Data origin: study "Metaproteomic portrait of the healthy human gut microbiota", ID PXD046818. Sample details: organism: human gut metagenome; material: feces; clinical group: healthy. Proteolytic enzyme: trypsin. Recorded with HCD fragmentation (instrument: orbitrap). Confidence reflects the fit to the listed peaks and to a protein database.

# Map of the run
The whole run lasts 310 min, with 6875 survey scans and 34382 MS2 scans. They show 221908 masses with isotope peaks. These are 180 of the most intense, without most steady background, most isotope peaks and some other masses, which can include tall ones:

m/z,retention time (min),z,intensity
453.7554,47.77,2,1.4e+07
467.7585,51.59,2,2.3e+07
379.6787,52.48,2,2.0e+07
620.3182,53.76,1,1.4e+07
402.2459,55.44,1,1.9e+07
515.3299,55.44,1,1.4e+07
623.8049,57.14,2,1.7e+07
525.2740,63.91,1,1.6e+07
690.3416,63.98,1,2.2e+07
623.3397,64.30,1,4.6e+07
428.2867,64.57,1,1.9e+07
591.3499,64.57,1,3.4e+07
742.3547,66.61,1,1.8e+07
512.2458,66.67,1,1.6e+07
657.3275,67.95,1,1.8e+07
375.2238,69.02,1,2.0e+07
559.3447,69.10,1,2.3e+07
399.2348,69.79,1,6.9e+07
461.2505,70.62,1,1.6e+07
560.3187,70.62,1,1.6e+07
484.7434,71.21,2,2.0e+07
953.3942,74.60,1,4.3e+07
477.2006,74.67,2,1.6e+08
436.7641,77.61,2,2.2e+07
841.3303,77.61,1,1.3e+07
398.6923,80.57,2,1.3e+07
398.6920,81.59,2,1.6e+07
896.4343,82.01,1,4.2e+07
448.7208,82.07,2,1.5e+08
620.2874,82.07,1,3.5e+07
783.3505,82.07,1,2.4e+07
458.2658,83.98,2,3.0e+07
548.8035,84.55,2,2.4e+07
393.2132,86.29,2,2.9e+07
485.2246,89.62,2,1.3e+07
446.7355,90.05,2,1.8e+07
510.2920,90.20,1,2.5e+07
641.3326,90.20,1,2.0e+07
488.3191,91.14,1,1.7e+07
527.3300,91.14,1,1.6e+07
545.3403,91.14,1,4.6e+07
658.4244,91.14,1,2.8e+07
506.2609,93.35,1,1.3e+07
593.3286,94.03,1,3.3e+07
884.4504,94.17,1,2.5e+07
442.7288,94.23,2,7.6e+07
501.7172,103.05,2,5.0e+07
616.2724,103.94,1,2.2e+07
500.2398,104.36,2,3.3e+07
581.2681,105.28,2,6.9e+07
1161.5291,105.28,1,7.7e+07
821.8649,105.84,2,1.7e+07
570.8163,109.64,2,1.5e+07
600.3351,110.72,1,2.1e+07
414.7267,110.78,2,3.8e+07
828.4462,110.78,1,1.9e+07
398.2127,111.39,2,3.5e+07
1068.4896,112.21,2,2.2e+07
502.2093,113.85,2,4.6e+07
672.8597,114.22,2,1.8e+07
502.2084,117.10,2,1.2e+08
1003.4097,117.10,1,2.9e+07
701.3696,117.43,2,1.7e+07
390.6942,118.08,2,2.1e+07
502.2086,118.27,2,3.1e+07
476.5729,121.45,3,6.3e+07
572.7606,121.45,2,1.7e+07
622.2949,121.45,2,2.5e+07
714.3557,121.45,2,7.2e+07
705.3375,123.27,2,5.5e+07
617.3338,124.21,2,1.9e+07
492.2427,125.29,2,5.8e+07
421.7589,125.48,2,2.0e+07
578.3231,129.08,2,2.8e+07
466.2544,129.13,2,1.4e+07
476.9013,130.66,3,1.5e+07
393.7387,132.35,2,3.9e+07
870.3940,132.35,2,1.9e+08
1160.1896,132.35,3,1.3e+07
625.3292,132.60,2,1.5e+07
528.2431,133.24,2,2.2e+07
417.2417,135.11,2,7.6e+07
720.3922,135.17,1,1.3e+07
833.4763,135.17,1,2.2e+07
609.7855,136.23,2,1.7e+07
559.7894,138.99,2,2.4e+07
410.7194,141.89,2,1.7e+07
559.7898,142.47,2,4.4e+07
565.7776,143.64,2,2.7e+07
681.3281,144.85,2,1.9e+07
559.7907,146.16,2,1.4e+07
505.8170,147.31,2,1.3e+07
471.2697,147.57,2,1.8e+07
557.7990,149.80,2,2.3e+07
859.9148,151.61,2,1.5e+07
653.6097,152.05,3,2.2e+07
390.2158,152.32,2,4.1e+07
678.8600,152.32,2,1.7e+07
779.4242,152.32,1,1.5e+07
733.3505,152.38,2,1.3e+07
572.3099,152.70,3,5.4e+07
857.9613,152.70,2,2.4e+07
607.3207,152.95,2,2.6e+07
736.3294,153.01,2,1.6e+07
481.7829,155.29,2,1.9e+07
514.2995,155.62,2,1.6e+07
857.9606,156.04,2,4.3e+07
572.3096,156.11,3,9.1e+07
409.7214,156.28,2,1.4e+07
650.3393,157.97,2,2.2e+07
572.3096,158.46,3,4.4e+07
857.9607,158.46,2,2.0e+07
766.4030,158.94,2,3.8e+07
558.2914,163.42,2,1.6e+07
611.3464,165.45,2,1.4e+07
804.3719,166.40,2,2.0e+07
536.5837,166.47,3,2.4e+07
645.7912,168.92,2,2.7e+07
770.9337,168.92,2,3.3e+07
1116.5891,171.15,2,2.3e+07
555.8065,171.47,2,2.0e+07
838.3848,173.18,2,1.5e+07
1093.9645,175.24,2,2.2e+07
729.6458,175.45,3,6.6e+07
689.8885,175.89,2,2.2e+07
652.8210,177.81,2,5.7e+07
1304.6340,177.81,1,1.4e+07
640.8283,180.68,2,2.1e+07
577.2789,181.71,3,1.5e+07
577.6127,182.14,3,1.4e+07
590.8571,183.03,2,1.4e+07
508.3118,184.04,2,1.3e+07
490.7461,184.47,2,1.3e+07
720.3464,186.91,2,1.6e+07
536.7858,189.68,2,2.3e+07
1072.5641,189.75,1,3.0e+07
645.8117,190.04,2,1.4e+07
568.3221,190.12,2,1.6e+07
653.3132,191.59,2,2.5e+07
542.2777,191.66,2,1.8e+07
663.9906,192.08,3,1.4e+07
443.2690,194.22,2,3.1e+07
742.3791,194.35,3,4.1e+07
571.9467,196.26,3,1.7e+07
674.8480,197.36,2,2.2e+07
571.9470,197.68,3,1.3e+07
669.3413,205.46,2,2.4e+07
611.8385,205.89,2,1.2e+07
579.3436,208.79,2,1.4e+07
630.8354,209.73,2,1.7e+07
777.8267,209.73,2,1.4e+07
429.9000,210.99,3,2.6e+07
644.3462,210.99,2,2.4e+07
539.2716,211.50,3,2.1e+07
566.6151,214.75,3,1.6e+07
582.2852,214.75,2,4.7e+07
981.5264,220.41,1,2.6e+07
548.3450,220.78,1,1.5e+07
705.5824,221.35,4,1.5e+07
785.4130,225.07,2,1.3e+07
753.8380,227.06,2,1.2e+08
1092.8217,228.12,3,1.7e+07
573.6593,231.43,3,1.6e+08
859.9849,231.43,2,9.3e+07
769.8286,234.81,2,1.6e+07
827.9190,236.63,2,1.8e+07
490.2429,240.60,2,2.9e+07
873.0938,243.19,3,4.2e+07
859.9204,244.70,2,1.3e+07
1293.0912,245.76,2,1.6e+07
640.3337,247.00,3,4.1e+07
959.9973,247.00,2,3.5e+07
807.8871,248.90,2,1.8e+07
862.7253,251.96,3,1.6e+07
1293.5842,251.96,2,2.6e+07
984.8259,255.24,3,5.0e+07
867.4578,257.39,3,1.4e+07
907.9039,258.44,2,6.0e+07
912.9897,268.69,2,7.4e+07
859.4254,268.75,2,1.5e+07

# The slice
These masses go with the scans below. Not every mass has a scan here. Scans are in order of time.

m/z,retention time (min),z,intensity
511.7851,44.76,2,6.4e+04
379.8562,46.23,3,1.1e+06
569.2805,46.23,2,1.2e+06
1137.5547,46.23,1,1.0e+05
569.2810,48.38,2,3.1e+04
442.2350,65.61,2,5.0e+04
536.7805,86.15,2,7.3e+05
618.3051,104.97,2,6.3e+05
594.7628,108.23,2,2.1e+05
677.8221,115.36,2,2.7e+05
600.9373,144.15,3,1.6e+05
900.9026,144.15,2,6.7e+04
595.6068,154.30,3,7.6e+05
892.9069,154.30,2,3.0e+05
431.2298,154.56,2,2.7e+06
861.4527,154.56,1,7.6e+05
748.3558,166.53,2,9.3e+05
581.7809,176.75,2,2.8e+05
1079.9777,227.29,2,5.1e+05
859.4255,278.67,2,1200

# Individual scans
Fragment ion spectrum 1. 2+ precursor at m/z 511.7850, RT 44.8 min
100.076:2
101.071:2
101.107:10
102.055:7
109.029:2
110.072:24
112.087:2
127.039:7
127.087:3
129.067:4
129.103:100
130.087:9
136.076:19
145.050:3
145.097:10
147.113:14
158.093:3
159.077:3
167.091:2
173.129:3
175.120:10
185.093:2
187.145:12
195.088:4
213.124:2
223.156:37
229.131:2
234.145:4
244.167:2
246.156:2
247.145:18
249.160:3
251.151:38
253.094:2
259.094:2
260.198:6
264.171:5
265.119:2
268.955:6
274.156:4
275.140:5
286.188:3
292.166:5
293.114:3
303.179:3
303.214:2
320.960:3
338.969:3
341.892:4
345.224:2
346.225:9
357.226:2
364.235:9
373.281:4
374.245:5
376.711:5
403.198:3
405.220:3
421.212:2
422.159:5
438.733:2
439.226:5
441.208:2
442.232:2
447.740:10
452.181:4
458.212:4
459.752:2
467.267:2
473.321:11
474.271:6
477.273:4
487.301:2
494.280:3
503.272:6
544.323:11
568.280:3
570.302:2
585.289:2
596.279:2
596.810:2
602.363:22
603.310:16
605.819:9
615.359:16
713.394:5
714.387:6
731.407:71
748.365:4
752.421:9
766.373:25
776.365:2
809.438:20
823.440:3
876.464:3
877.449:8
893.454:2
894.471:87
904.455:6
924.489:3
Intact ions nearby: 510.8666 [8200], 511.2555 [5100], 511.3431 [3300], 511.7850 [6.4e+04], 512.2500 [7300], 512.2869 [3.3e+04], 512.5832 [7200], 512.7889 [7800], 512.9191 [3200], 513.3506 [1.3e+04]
Proposed peptide: KYEEVARK (confidence 99%)
Fragment assignments:
mz,ion
129.103,y1-H2O
894.471,y7
731.407,y6
602.363,y5
136.076,immonium Y
147.113,y1
473.321,y4
101.107,a1
447.740,y7++
130.087,y1-NH3
877.449,y7-NH3
102.055,immonium E
503.272,parent-NH3++
292.166,b2
713.394,y6-H2O
264.171,a2
422.159,YEE internal
439.226,y7-NH3++
275.140,b2-NH3
274.156,b2-H2O
403.198,b3-H2O
286.188,y2-NH3
876.464,b7
357.226,y3-NH3
421.212,b3
438.733,b7++
303.214,y2
112.087,immonium R-NH3

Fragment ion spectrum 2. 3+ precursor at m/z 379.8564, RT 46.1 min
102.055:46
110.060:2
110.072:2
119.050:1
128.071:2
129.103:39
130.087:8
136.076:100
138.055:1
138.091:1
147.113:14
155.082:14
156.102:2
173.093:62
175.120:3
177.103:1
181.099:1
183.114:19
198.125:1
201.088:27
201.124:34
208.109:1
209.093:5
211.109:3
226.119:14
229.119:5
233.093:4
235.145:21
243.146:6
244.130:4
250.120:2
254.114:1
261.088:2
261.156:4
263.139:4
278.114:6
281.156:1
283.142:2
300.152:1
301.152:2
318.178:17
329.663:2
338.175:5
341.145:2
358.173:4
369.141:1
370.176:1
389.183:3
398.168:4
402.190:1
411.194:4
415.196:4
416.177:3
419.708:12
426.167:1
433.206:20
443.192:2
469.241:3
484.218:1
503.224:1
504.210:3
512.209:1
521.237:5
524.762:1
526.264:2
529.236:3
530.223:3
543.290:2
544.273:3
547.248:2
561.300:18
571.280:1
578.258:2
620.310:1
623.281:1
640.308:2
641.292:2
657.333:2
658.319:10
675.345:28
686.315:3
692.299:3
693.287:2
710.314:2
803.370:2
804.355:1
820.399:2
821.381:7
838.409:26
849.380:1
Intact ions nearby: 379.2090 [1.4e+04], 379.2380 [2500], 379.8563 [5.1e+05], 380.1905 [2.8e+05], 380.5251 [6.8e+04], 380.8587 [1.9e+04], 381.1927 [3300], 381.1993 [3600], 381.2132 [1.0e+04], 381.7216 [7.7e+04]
Proposed peptide: AEVYNKDGNK (confidence 99%)
Fragment assignments:
mz,ion
136.076,immonium Y
173.093,a2
102.055,immonium E
129.103,y1-H2O
201.124,EV-CO internal
675.345,y6
201.088,b2
838.409,y7
235.145,VY-CO internal
433.206,y4
561.300,y5
318.178,y3
147.113,y1
419.708,y7++
658.319,y6-NH3
130.087,y1-NH3
821.381,y7-NH3
243.146,y2-H2O
278.114,YN internal
229.119,EV internal
521.237,YNKD internal
338.175,y6++
411.194,y7-NH3++
415.196,y4-H2O
263.139,VY internal
358.173,NKD internal
261.156,y2
244.130,y2-NH3
211.109,EV-H2O internal
544.273,y5-NH3
416.177,y4-NH3
469.241,y8++
301.152,y3-NH3
657.333,y6-H2O
250.120,YN-CO internal
543.290,y5-H2O
329.663,y6-NH3++
524.762,y9-H2O++
281.156,y5++

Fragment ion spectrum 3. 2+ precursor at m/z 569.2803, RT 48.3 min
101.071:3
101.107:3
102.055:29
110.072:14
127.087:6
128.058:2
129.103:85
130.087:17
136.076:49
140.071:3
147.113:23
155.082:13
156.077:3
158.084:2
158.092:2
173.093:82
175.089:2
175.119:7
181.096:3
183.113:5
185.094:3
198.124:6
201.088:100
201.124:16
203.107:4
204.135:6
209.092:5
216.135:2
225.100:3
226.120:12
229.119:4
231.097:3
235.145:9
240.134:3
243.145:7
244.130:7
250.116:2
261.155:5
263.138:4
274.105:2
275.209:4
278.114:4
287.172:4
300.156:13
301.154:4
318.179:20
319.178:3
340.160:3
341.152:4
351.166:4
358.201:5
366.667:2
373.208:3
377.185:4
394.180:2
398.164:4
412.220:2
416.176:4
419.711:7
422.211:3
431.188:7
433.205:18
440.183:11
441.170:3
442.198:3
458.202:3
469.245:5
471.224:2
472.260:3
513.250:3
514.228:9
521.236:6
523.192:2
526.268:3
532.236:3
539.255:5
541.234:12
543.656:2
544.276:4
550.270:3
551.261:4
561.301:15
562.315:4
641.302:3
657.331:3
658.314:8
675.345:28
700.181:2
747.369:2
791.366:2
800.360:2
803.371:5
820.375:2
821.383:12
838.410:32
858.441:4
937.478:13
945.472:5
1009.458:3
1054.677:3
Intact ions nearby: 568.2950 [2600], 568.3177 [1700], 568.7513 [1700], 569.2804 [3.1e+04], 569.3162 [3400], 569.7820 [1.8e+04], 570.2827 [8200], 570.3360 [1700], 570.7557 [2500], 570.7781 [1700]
Same neutral mass as scan 2, at another charge, but 2 min later. Recurring here: that scan's y2, y3, y4, y5, y6, y7, y7++ and y8++.
Proposed peptide: AEVYNKDGNK (confidence 99%)
Fragment assignments:
mz,ion
201.088,b2
129.103,y1-H2O
173.093,a2
136.076,immonium Y
838.410,y7
102.055,immonium E
675.345,y6
147.113,y1
318.179,y3
433.205,y4
130.087,y1-NH3
201.124,EV-CO internal
561.301,y5
300.156,b3
937.478,y8
821.383,y7-NH3
235.145,VY-CO internal
658.314,y6-NH3
244.130,y2-NH3
243.145,y2-H2O
419.711,y7++
521.236,YNKD internal
261.155,y2
469.245,y8++
544.276,y5-NH3
416.176,y4-NH3
377.185,VYN internal
229.119,EV internal
263.138,VY internal
278.114,YN internal
301.154,y3-NH3
101.107,immonium K
657.331,y6-H2O

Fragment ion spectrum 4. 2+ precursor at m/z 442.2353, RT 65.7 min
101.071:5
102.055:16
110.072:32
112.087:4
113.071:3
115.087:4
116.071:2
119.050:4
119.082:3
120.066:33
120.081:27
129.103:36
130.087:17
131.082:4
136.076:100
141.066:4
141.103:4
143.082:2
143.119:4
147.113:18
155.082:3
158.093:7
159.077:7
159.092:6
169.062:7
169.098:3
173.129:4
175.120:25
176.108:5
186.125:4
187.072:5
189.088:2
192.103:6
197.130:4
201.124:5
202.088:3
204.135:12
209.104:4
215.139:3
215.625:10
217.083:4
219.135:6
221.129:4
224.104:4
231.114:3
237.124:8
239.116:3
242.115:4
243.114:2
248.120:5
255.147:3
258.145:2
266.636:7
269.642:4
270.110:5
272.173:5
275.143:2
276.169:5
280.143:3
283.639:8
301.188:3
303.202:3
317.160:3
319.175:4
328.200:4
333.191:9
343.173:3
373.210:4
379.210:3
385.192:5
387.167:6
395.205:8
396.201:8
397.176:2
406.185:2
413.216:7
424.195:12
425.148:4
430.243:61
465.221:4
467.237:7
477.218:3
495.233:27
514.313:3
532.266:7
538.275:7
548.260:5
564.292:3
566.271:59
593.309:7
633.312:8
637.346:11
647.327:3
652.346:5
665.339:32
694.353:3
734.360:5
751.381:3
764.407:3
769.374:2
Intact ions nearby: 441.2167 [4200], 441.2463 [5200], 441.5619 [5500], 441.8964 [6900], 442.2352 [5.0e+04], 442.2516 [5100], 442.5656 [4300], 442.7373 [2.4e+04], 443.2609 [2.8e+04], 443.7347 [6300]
Proposed peptide: TGGAHAAVVT (confidence 99%)
Fragment assignments:
mz,ion
566.271,b7
120.066,y1
665.339,b8
110.072,immonium H
495.233,b6
102.055,y1-H2O
424.195,b5
637.346,a8
283.639,b7++
396.201,a5
538.275,a7
159.077,b2
467.237,a6
219.135,y2
201.124,y2-H2O
548.260,b7-H2O
248.120,b6++
131.082,a2
141.066,b2-H2O
379.210,HAAV internal
477.218,b6-H2O
280.143,AHA internal
239.116,b6-H2O++
647.327,b8-H2O
764.407,b9
406.185,b5-H2O

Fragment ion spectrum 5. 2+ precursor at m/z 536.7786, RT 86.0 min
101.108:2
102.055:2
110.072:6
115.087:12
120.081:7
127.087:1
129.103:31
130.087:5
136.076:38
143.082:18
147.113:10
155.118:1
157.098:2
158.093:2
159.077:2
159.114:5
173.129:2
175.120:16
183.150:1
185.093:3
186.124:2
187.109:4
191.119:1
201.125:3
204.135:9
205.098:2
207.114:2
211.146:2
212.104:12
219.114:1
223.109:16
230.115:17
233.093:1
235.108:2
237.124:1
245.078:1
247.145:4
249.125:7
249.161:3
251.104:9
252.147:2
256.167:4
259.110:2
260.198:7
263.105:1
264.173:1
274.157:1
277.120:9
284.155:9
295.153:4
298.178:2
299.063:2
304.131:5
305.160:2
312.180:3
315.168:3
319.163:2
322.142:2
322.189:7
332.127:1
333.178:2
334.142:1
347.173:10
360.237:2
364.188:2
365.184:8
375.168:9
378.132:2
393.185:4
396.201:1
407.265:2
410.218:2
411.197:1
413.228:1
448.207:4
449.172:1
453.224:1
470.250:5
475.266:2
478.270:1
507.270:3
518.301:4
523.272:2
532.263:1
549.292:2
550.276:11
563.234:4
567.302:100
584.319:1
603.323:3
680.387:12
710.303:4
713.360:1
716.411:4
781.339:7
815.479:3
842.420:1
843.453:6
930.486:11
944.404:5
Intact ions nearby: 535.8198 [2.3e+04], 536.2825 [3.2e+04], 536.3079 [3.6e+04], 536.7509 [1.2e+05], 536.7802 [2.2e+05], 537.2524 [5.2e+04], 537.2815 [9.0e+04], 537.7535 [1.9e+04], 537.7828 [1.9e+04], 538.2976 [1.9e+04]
Proposed peptide: AASYIPGTHR (confidence 99%)
Fragment assignments:
mz,ion
567.302,y5
136.076,immonium Y
143.082,b2
230.115,b3
175.120,y1
223.109,SY-CO internal
212.104,b3-H2O
680.387,y6
115.087,a2
930.486,y8
550.276,y5-NH3
251.104,SY internal
375.168,b4-H2O
284.155,y5++
843.453,y7
110.072,immonium H
304.131,ASY-H2O internal
470.250,y4
295.153,y2-NH3
603.323,b6
312.180,y2
549.292,y5-H2O
322.142,ASY internal
158.093,y1-NH3
159.077,AS internal
364.188,SYI internal
211.146,IP internal
453.224,y4-NH3
396.201,y3-NH3
413.228,y3
183.150,IP-CO internal
233.093,SY-H2O internal

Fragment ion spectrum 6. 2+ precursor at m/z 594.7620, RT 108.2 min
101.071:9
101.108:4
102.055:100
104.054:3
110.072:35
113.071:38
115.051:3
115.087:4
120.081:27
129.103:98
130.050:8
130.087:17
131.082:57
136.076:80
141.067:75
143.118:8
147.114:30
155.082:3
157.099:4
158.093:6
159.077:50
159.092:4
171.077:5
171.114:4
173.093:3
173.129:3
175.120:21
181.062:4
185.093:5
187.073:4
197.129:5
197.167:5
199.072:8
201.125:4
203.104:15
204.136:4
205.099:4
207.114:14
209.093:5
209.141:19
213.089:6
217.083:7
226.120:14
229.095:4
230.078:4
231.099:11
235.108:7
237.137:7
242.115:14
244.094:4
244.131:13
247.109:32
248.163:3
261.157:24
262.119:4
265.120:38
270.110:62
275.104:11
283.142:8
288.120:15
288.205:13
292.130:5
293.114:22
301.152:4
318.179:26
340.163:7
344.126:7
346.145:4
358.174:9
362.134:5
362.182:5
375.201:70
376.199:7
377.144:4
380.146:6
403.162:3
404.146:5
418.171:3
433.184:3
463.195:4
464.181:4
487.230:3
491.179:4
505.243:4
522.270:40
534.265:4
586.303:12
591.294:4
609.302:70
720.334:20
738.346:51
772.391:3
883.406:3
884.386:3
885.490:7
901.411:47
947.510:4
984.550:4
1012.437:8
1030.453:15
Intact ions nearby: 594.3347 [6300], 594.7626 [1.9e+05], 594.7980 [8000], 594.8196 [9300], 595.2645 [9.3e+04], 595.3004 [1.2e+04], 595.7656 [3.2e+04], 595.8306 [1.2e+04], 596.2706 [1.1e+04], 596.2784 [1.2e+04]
Proposed peptide: GTEYESFGGNK (confidence 99%)
Fragment assignments:
mz,ion
102.055,immonium E
129.103,y1-H2O
136.076,immonium Y
141.067,b2-H2O
375.201,y4
609.302,y6
270.110,b3-H2O
131.082,a2
738.346,y7
159.077,b2
901.411,y8
522.270,y5
265.120,EY-CO internal
147.114,y1
120.081,immonium F
318.179,y3
261.157,y2
293.114,EY internal
720.334,y7-H2O
130.087,y1-NH3
1030.453,y9
288.120,b3
203.104,TE-CO internal
207.114,SF-CO internal
244.131,y2-NH3
275.104,EY-H2O internal
231.099,TE internal
358.174,y4-NH3
199.072,ES-H2O internal
1012.437,y9-H2O
235.108,SF internal
217.083,ES internal
213.089,TE-H2O internal
380.146,YES internal
362.134,YES-H2O internal
292.130,SFG internal
301.152,y3-NH3
205.099,FG internal
591.294,y6-H2O
505.243,y5-NH3
262.119,FGG internal
229.095,GGN internal
101.108,immonium K
884.386,y8-NH3
115.051,GG internal
883.406,y8-H2O

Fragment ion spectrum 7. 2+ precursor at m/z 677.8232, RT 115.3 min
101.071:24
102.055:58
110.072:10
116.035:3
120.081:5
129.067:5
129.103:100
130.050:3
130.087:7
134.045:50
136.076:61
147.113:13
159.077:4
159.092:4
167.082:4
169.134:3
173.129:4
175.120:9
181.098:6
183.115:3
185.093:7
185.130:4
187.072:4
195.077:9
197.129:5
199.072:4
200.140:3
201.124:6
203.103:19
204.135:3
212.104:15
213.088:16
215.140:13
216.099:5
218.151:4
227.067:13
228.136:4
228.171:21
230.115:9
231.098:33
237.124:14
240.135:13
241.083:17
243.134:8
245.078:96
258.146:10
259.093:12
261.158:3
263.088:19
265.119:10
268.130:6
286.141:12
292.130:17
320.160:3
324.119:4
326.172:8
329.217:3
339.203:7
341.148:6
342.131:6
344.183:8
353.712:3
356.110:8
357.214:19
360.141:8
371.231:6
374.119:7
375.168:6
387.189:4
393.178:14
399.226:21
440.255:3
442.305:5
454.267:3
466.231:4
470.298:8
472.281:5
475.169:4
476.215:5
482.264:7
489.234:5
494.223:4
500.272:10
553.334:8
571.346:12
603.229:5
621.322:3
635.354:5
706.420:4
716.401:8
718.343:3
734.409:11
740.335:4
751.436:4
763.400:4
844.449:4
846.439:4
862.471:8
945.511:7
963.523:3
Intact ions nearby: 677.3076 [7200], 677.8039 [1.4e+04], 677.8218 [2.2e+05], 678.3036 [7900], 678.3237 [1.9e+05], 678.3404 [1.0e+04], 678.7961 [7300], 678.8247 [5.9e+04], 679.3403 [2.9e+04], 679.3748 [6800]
Proposed peptide: VKELTYQTEED (confidence 99%)
Fragment assignments:
mz,ion
245.078,y2-H2O
136.076,immonium Y
102.055,immonium E
134.045,y1
101.071,immonium Q
228.171,b2
357.214,b3
263.088,y2
393.178,TYQ internal
571.346,b5
734.409,b6
470.298,b4
344.183,ELT internal
862.471,b7
360.141,TEE internal
716.401,b6-H2O
326.172,ELT-H2O internal
553.334,b5-H2O
374.119,y3-H2O
482.264,b8++
339.203,b3-H2O
945.511,b8-H2O
375.168,TYQ-H2O internal
371.231,KEL internal
342.131,TEE-H2O internal
472.281,KELT internal
603.229,y5-H2O
442.305,a4
475.169,y4-H2O
494.223,TYQT internal
706.420,a6
116.035,y1-H2O
963.523,b8
329.217,a3

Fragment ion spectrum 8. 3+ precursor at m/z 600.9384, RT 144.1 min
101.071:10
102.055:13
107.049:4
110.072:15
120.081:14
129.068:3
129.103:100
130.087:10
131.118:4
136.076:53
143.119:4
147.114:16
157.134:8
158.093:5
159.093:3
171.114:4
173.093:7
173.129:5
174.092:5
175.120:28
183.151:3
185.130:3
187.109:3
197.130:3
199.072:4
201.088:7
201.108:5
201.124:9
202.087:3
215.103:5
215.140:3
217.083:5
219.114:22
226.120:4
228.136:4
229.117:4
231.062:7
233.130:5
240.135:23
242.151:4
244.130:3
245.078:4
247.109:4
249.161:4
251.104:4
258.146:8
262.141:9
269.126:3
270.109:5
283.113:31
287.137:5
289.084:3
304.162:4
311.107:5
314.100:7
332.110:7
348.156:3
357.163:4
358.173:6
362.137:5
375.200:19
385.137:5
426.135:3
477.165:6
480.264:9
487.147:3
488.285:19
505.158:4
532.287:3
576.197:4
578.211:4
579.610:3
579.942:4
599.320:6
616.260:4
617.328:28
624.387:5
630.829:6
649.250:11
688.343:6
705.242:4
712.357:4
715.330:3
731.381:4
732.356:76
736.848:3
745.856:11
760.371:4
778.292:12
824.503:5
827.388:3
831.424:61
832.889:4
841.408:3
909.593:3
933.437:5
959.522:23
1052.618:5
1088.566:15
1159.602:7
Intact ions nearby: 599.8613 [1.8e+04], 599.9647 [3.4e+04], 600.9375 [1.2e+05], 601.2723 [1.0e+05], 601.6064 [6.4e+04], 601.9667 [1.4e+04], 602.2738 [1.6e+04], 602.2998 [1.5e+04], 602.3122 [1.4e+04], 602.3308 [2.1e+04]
Proposed peptide: M(ox)YDDTAEKVDEIAER (confidence 99%)
Fragment assignments:
mz,ion
732.356,y6
831.424,y7
136.076,immonium Y
283.113,a2
175.120,y1
617.328,y5
959.522,y8
240.135,EK-H2O internal
488.285,y4
375.200,y3
1088.566,y9
102.055,immonium E
778.292,b7-CH4SO
745.856,y13++
649.250,b6-CH4SO
480.264,y8++
258.146,EK internal
157.134,IA-CO internal
1159.602,y10
173.093,TA internal
332.110,DDT internal
201.088,AE internal
314.100,DDT-H2O internal
231.062,DD internal
477.165,b4-CH4SO
630.829,y11++
599.320,y5-H2O
688.343,y12++
358.173,y3-NH3
217.083,DT internal
215.103,VD internal
158.093,y1-NH3
287.137,y2-NH3
311.107,b2
362.137,b3-CH4SO
579.942,parent-CH4SO+++ isotope
578.211,b5-CH4SO
199.072,DT-H2O internal
245.078,DE internal
304.162,y2
247.109,b2-CH4SO
187.109,VD-CO internal
185.130,IA internal
715.330,y6-NH3
736.848,y13-H2O++
426.135,b3
827.388,y14++
579.610,parent-CH4SO+++

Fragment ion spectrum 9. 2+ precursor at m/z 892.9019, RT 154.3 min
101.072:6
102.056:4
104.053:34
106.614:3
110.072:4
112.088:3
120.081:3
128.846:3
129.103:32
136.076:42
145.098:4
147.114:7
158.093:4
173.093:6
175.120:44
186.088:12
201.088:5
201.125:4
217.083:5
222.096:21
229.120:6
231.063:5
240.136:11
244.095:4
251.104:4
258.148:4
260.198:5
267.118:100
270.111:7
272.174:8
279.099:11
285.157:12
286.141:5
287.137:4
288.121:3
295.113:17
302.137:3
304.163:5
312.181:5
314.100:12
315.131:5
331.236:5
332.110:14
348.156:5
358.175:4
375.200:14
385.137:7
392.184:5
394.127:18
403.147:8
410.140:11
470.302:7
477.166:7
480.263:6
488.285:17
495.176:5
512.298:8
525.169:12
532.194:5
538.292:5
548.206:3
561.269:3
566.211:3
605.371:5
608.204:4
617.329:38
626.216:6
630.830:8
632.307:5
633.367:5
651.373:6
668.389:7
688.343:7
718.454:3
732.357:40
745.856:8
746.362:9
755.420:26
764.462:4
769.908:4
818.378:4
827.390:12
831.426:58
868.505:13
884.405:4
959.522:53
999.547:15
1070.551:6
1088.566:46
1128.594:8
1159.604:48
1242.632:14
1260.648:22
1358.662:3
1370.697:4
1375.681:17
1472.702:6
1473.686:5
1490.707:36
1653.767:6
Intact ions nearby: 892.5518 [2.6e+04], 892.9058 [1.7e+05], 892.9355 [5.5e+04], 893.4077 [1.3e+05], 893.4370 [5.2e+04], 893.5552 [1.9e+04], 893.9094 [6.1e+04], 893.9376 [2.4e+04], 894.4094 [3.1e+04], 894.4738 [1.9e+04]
Relative to scan 8, this peptide measures about 16.00 Da lighter. The peaks in common include scan 8's y8, y8++, y9, y10, y11++, y12++, y13++ and y14++. Shifted by that mass: that scan's b3 to 410.140.
Proposed peptide: MYDDTAEKVDEIAER (confidence 99%)
Fragment assignments:
mz,ion
267.118,a2
831.426,y7
959.522,y8
1159.604,y10
1088.566,y9
175.120,y1
136.076,immonium Y
732.357,y6
617.329,y5
1490.707,y13
104.053,immonium M
1260.648,y11
394.127,YDD internal
1375.681,y12
488.285,y4
295.113,b2
375.200,y3
332.110,DDT internal
1242.632,y11-H2O
827.390,y14++
525.169,b4
314.100,DDT-H2O internal
410.140,b3
240.136,EK-H2O internal
279.099,YD internal
746.362,y13++ isotope
630.830,y11++
403.147,DDTA internal
745.856,y13++
270.111,DTA-H2O internal
688.343,y12++
1653.767,y14
626.216,b5
173.093,TA internal
480.263,y8++
1070.551,y9-H2O
1472.702,y13-H2O
231.063,DD internal
201.088,AE internal
217.083,DT internal
1473.686,y13-NH3
304.163,y2
495.176,YDDT internal
258.148,EK internal
158.093,y1-NH3
358.175,y3-NH3
145.098,TA-CO internal
251.104,YD-CO internal
818.378,y14-H2O++
287.137,y2-NH3
608.204,b5-H2O
102.056,immonium E
288.121,DTA internal
112.088,immonium R-NH3
1358.662,y12-NH3
302.137,TAE internal

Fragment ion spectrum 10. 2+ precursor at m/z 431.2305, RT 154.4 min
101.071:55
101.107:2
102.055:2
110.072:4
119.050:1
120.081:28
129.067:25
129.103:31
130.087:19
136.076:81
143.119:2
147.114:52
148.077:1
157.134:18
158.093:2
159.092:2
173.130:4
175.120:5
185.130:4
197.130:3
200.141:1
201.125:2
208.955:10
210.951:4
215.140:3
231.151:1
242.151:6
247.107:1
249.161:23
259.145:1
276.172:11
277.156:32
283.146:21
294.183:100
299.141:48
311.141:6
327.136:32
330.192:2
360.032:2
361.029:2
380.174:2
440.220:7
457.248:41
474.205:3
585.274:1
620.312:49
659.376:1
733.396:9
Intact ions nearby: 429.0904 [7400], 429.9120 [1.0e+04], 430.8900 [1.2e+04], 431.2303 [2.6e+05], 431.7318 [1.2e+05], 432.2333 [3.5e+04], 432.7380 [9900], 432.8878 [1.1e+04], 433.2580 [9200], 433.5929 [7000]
Proposed peptide: GAIYYFK (confidence 85%)
Fragment assignments:
mz,ion
294.183,y2
136.076,immonium Y
101.071,a2
147.114,y1
620.312,y4
299.141,YY-CO internal
457.248,y3
327.136,YY internal
277.156,y2-NH3
129.103,y1-H2O
120.081,immonium F
129.067,b2
283.146,YF-CO internal
130.087,y1-NH3
157.134,AI-CO internal
276.172,y2-H2O
733.396,y5
440.220,y3-NH3
311.141,YF internal
242.151,b3
185.130,AI internal
474.205,YYF internal
101.107,immonium K

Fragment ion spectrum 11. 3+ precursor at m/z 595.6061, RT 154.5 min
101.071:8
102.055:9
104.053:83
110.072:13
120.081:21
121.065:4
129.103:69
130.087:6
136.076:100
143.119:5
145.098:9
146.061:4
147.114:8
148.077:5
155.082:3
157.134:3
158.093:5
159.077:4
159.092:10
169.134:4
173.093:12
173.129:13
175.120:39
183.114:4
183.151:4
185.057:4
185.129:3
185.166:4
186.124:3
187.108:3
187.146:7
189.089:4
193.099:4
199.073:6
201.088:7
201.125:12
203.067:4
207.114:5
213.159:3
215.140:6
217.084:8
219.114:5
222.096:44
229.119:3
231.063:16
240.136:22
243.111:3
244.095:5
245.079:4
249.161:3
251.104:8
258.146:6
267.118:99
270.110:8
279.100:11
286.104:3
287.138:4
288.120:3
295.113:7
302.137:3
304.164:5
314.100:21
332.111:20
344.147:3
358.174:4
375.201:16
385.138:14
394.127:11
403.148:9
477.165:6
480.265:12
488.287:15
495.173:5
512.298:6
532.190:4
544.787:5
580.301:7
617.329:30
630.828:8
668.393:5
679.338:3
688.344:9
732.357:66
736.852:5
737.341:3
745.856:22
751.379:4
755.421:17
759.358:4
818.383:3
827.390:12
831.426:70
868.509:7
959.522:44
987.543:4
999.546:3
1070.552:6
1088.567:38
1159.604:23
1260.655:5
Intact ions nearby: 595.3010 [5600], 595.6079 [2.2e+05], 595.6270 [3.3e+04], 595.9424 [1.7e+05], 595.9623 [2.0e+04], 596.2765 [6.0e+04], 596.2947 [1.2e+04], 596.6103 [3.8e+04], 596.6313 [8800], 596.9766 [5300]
Same neutral mass as scan 9, in a different charge state and at about the same time. Shared peaks include scan 9's y8++, y9, y10, y11, y11++, y12++, y13++ and y14++.
Proposed peptide: MYDDTAEKVDEIAER (confidence 99%)
Fragment assignments:
mz,ion
136.076,immonium Y
267.118,a2
104.053,immonium M
831.426,y7
732.357,y6
959.522,y8
175.120,y1
1088.567,y9
617.329,y5
1159.604,y10
240.136,EK-H2O internal
745.856,y13++
314.100,DDT-H2O internal
332.111,DDT internal
375.201,y3
231.063,DD internal
488.287,y4
827.390,y14++
173.093,TA internal
480.265,y8++
394.127,YDD internal
279.100,YD internal
102.055,immonium E
403.148,DDTA internal
688.344,y12++
145.098,TA-CO internal
630.828,y11++
270.110,DTA-H2O internal
217.084,DT internal
251.104,YD-CO internal
201.088,AE internal
295.113,b2
580.301,y10++
258.146,EK internal
199.073,DT-H2O internal
1070.552,y9-H2O
304.164,y2
1260.655,y11
495.173,YDDT internal
158.093,y1-NH3
736.852,y13-H2O++
544.787,y9++
203.067,DD-CO internal
358.174,y3-NH3
189.089,DT-CO internal
287.138,y2-NH3
245.079,DE internal
302.137,TAE internal
288.120,DTA internal
157.134,IA-CO internal
737.341,y13-NH3++
155.082,TA-H2O internal
185.129,IA internal
679.338,y12-H2O++
344.147,VDE internal
818.383,y14-H2O++

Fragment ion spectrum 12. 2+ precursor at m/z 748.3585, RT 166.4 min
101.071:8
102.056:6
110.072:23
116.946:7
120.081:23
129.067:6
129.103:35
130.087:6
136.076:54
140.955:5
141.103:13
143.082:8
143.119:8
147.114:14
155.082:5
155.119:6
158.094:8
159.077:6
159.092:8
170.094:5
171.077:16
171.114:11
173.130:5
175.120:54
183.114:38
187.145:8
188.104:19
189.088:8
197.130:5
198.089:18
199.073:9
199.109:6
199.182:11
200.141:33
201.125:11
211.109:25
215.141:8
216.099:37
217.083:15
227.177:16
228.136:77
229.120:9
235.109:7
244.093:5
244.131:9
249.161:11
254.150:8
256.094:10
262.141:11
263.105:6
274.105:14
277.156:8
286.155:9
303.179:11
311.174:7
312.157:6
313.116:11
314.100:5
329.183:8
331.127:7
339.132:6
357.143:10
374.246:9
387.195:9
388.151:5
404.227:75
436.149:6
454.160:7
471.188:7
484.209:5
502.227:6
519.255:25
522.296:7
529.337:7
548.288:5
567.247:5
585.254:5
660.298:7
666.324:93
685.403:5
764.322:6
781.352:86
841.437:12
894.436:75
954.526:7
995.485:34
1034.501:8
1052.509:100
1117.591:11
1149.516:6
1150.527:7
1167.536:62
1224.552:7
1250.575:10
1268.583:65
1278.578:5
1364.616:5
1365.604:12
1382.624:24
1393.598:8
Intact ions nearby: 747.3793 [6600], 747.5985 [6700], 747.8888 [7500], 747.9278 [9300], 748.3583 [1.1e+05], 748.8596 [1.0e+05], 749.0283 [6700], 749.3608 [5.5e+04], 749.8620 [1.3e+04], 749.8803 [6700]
Proposed peptide: INTDGTLDFDTQR (confidence 99%)
Fragment assignments:
mz,ion
1052.509,y9
666.324,y5
781.352,y6
228.136,b2
404.227,y3
894.436,y7
1268.583,y11
1167.536,y10
175.120,y1
216.099,NT internal
995.485,y8
200.141,a2
211.109,b2-NH3
519.255,y4
1382.624,y12
120.081,immonium F
188.104,NT-CO internal
198.089,NT-H2O internal
217.083,TD internal
274.105,TDG internal
1365.604,y12-NH3
313.116,NTD-H2O internal
201.125,LD-CO internal
303.179,y2
256.094,TDG-H2O internal
1250.575,y11-H2O
286.155,y2-NH3
229.120,LD internal
199.073,TD-H2O internal
187.145,TL-CO internal
101.071,immonium Q
189.088,TD-CO internal
215.141,TL internal
158.094,y1-NH3
329.183,b3
1034.501,y9-H2O
331.127,NTD internal
311.174,b3-H2O
1150.527,y10-H2O isotope
235.109,DF-CO internal
502.227,y4-NH3
263.105,DF internal
1149.516,y10-H2O
764.322,y6-NH3
312.157,b3-NH3
159.077,GT internal
1364.616,y12-H2O
197.130,TL-H2O internal
388.151,NTDG internal
585.254,b6-NH3
484.209,b5-NH3

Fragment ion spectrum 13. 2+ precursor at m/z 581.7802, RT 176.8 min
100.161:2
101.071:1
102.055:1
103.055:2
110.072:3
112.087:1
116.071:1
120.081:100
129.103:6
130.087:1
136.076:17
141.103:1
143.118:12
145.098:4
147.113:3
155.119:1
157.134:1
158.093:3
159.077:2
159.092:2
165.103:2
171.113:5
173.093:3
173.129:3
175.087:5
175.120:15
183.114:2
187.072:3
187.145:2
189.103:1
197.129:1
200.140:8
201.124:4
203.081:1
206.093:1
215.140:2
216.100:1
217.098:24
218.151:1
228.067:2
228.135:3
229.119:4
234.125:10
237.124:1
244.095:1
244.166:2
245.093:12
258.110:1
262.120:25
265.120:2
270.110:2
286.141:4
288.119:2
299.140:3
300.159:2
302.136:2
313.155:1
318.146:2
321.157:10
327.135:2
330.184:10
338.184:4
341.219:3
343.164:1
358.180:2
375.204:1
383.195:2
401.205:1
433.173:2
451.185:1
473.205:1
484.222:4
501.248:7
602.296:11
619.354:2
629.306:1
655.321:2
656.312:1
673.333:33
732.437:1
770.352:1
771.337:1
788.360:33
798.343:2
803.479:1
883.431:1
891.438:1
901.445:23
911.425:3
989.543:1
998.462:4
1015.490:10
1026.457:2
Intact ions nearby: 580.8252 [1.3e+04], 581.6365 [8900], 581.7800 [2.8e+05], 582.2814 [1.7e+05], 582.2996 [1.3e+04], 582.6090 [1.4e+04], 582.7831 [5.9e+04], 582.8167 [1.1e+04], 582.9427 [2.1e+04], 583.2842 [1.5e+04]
Proposed peptide: FNLDATYYR (confidence 99%)
Fragment assignments:
mz,ion
120.081,immonium F
673.333,y5
788.360,y6
262.120,b2
901.445,y7
136.076,immonium Y
175.120,y1
245.093,b2-NH3
602.296,y4
321.157,y2-NH3
1015.490,y8
234.125,a2
200.140,NL-CO internal
501.248,y3
998.462,y8-NH3
338.184,y2
484.222,y3-NH3
201.124,LD-CO internal
229.119,LD internal
145.098,AT-CO internal
158.093,y1-NH3
228.135,NL internal
187.072,DA internal
173.093,AT internal
299.140,YY-CO internal
288.119,DAT internal
270.110,DAT-H2O internal
159.077,DA-CO internal
358.180,b3-NH3
655.321,y5-H2O
327.135,YY internal
265.120,TY internal
300.159,LDA internal
401.205,LDAT internal
473.205,b4-NH3
770.352,y6-H2O
771.337,y6-NH3
343.164,NLD internal
112.087,immonium R-NH3
237.124,TY-CO internal
656.312,y5-NH3
883.431,y7-H2O
451.185,DATY internal
375.204,b3

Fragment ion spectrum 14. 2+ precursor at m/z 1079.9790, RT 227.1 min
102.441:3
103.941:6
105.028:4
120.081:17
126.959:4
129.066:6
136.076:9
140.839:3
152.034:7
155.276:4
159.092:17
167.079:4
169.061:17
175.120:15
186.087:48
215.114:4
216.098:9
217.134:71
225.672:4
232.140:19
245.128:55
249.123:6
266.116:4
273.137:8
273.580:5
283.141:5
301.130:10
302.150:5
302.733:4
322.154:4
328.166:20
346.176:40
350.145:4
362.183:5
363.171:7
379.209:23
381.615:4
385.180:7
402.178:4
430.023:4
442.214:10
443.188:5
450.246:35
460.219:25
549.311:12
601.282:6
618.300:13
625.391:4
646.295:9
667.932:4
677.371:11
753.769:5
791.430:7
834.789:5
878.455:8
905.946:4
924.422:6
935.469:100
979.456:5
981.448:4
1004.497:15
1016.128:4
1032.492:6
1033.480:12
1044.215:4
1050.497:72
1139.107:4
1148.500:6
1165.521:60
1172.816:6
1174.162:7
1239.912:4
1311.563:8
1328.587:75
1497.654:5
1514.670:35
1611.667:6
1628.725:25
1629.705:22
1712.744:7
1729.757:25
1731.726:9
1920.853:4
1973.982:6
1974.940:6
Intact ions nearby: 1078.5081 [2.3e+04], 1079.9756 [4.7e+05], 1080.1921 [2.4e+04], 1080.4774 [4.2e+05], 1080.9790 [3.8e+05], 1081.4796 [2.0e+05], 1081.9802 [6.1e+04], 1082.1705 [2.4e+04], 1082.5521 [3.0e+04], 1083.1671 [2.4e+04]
Proposed peptide: no confident match

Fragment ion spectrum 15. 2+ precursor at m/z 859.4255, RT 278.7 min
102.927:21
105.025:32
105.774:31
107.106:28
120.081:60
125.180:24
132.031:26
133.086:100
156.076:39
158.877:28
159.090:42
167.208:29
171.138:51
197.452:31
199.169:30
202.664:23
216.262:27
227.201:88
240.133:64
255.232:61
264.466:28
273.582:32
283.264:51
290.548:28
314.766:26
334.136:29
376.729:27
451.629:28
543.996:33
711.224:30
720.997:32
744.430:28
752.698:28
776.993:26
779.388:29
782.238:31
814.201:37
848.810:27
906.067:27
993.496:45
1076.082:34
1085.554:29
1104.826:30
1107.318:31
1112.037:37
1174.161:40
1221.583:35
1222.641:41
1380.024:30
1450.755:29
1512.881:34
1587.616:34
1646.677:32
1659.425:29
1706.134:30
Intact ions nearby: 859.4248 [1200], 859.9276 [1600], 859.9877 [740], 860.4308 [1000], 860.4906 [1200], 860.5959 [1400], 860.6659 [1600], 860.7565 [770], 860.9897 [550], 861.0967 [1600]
Proposed peptide: not identified

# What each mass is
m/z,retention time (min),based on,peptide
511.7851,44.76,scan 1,KYEEVARK
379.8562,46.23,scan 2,AEVYNKDGNK
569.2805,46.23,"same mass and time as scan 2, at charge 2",AEVYNKDGNK
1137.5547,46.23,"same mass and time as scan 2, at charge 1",AEVYNKDGNK
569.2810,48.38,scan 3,AEVYNKDGNK
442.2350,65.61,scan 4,TGGAHAAVVT
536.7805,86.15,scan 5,AASYIPGTHR
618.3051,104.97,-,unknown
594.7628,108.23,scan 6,GTEYESFGGNK
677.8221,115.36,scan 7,VKELTYQTEED
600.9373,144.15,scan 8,M(ox)YDDTAEKVDEIAER
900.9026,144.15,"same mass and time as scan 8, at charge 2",M(ox)YDDTAEKVDEIAER
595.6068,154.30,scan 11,MYDDTAEKVDEIAER
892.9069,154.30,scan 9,MYDDTAEKVDEIAER
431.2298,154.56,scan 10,GAIYYFK
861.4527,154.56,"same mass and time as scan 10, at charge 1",GAIYYFK
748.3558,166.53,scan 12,INTDGTLDFDTQR
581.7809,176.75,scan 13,FNLDATYYR
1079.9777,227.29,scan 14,unknown
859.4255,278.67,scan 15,unknown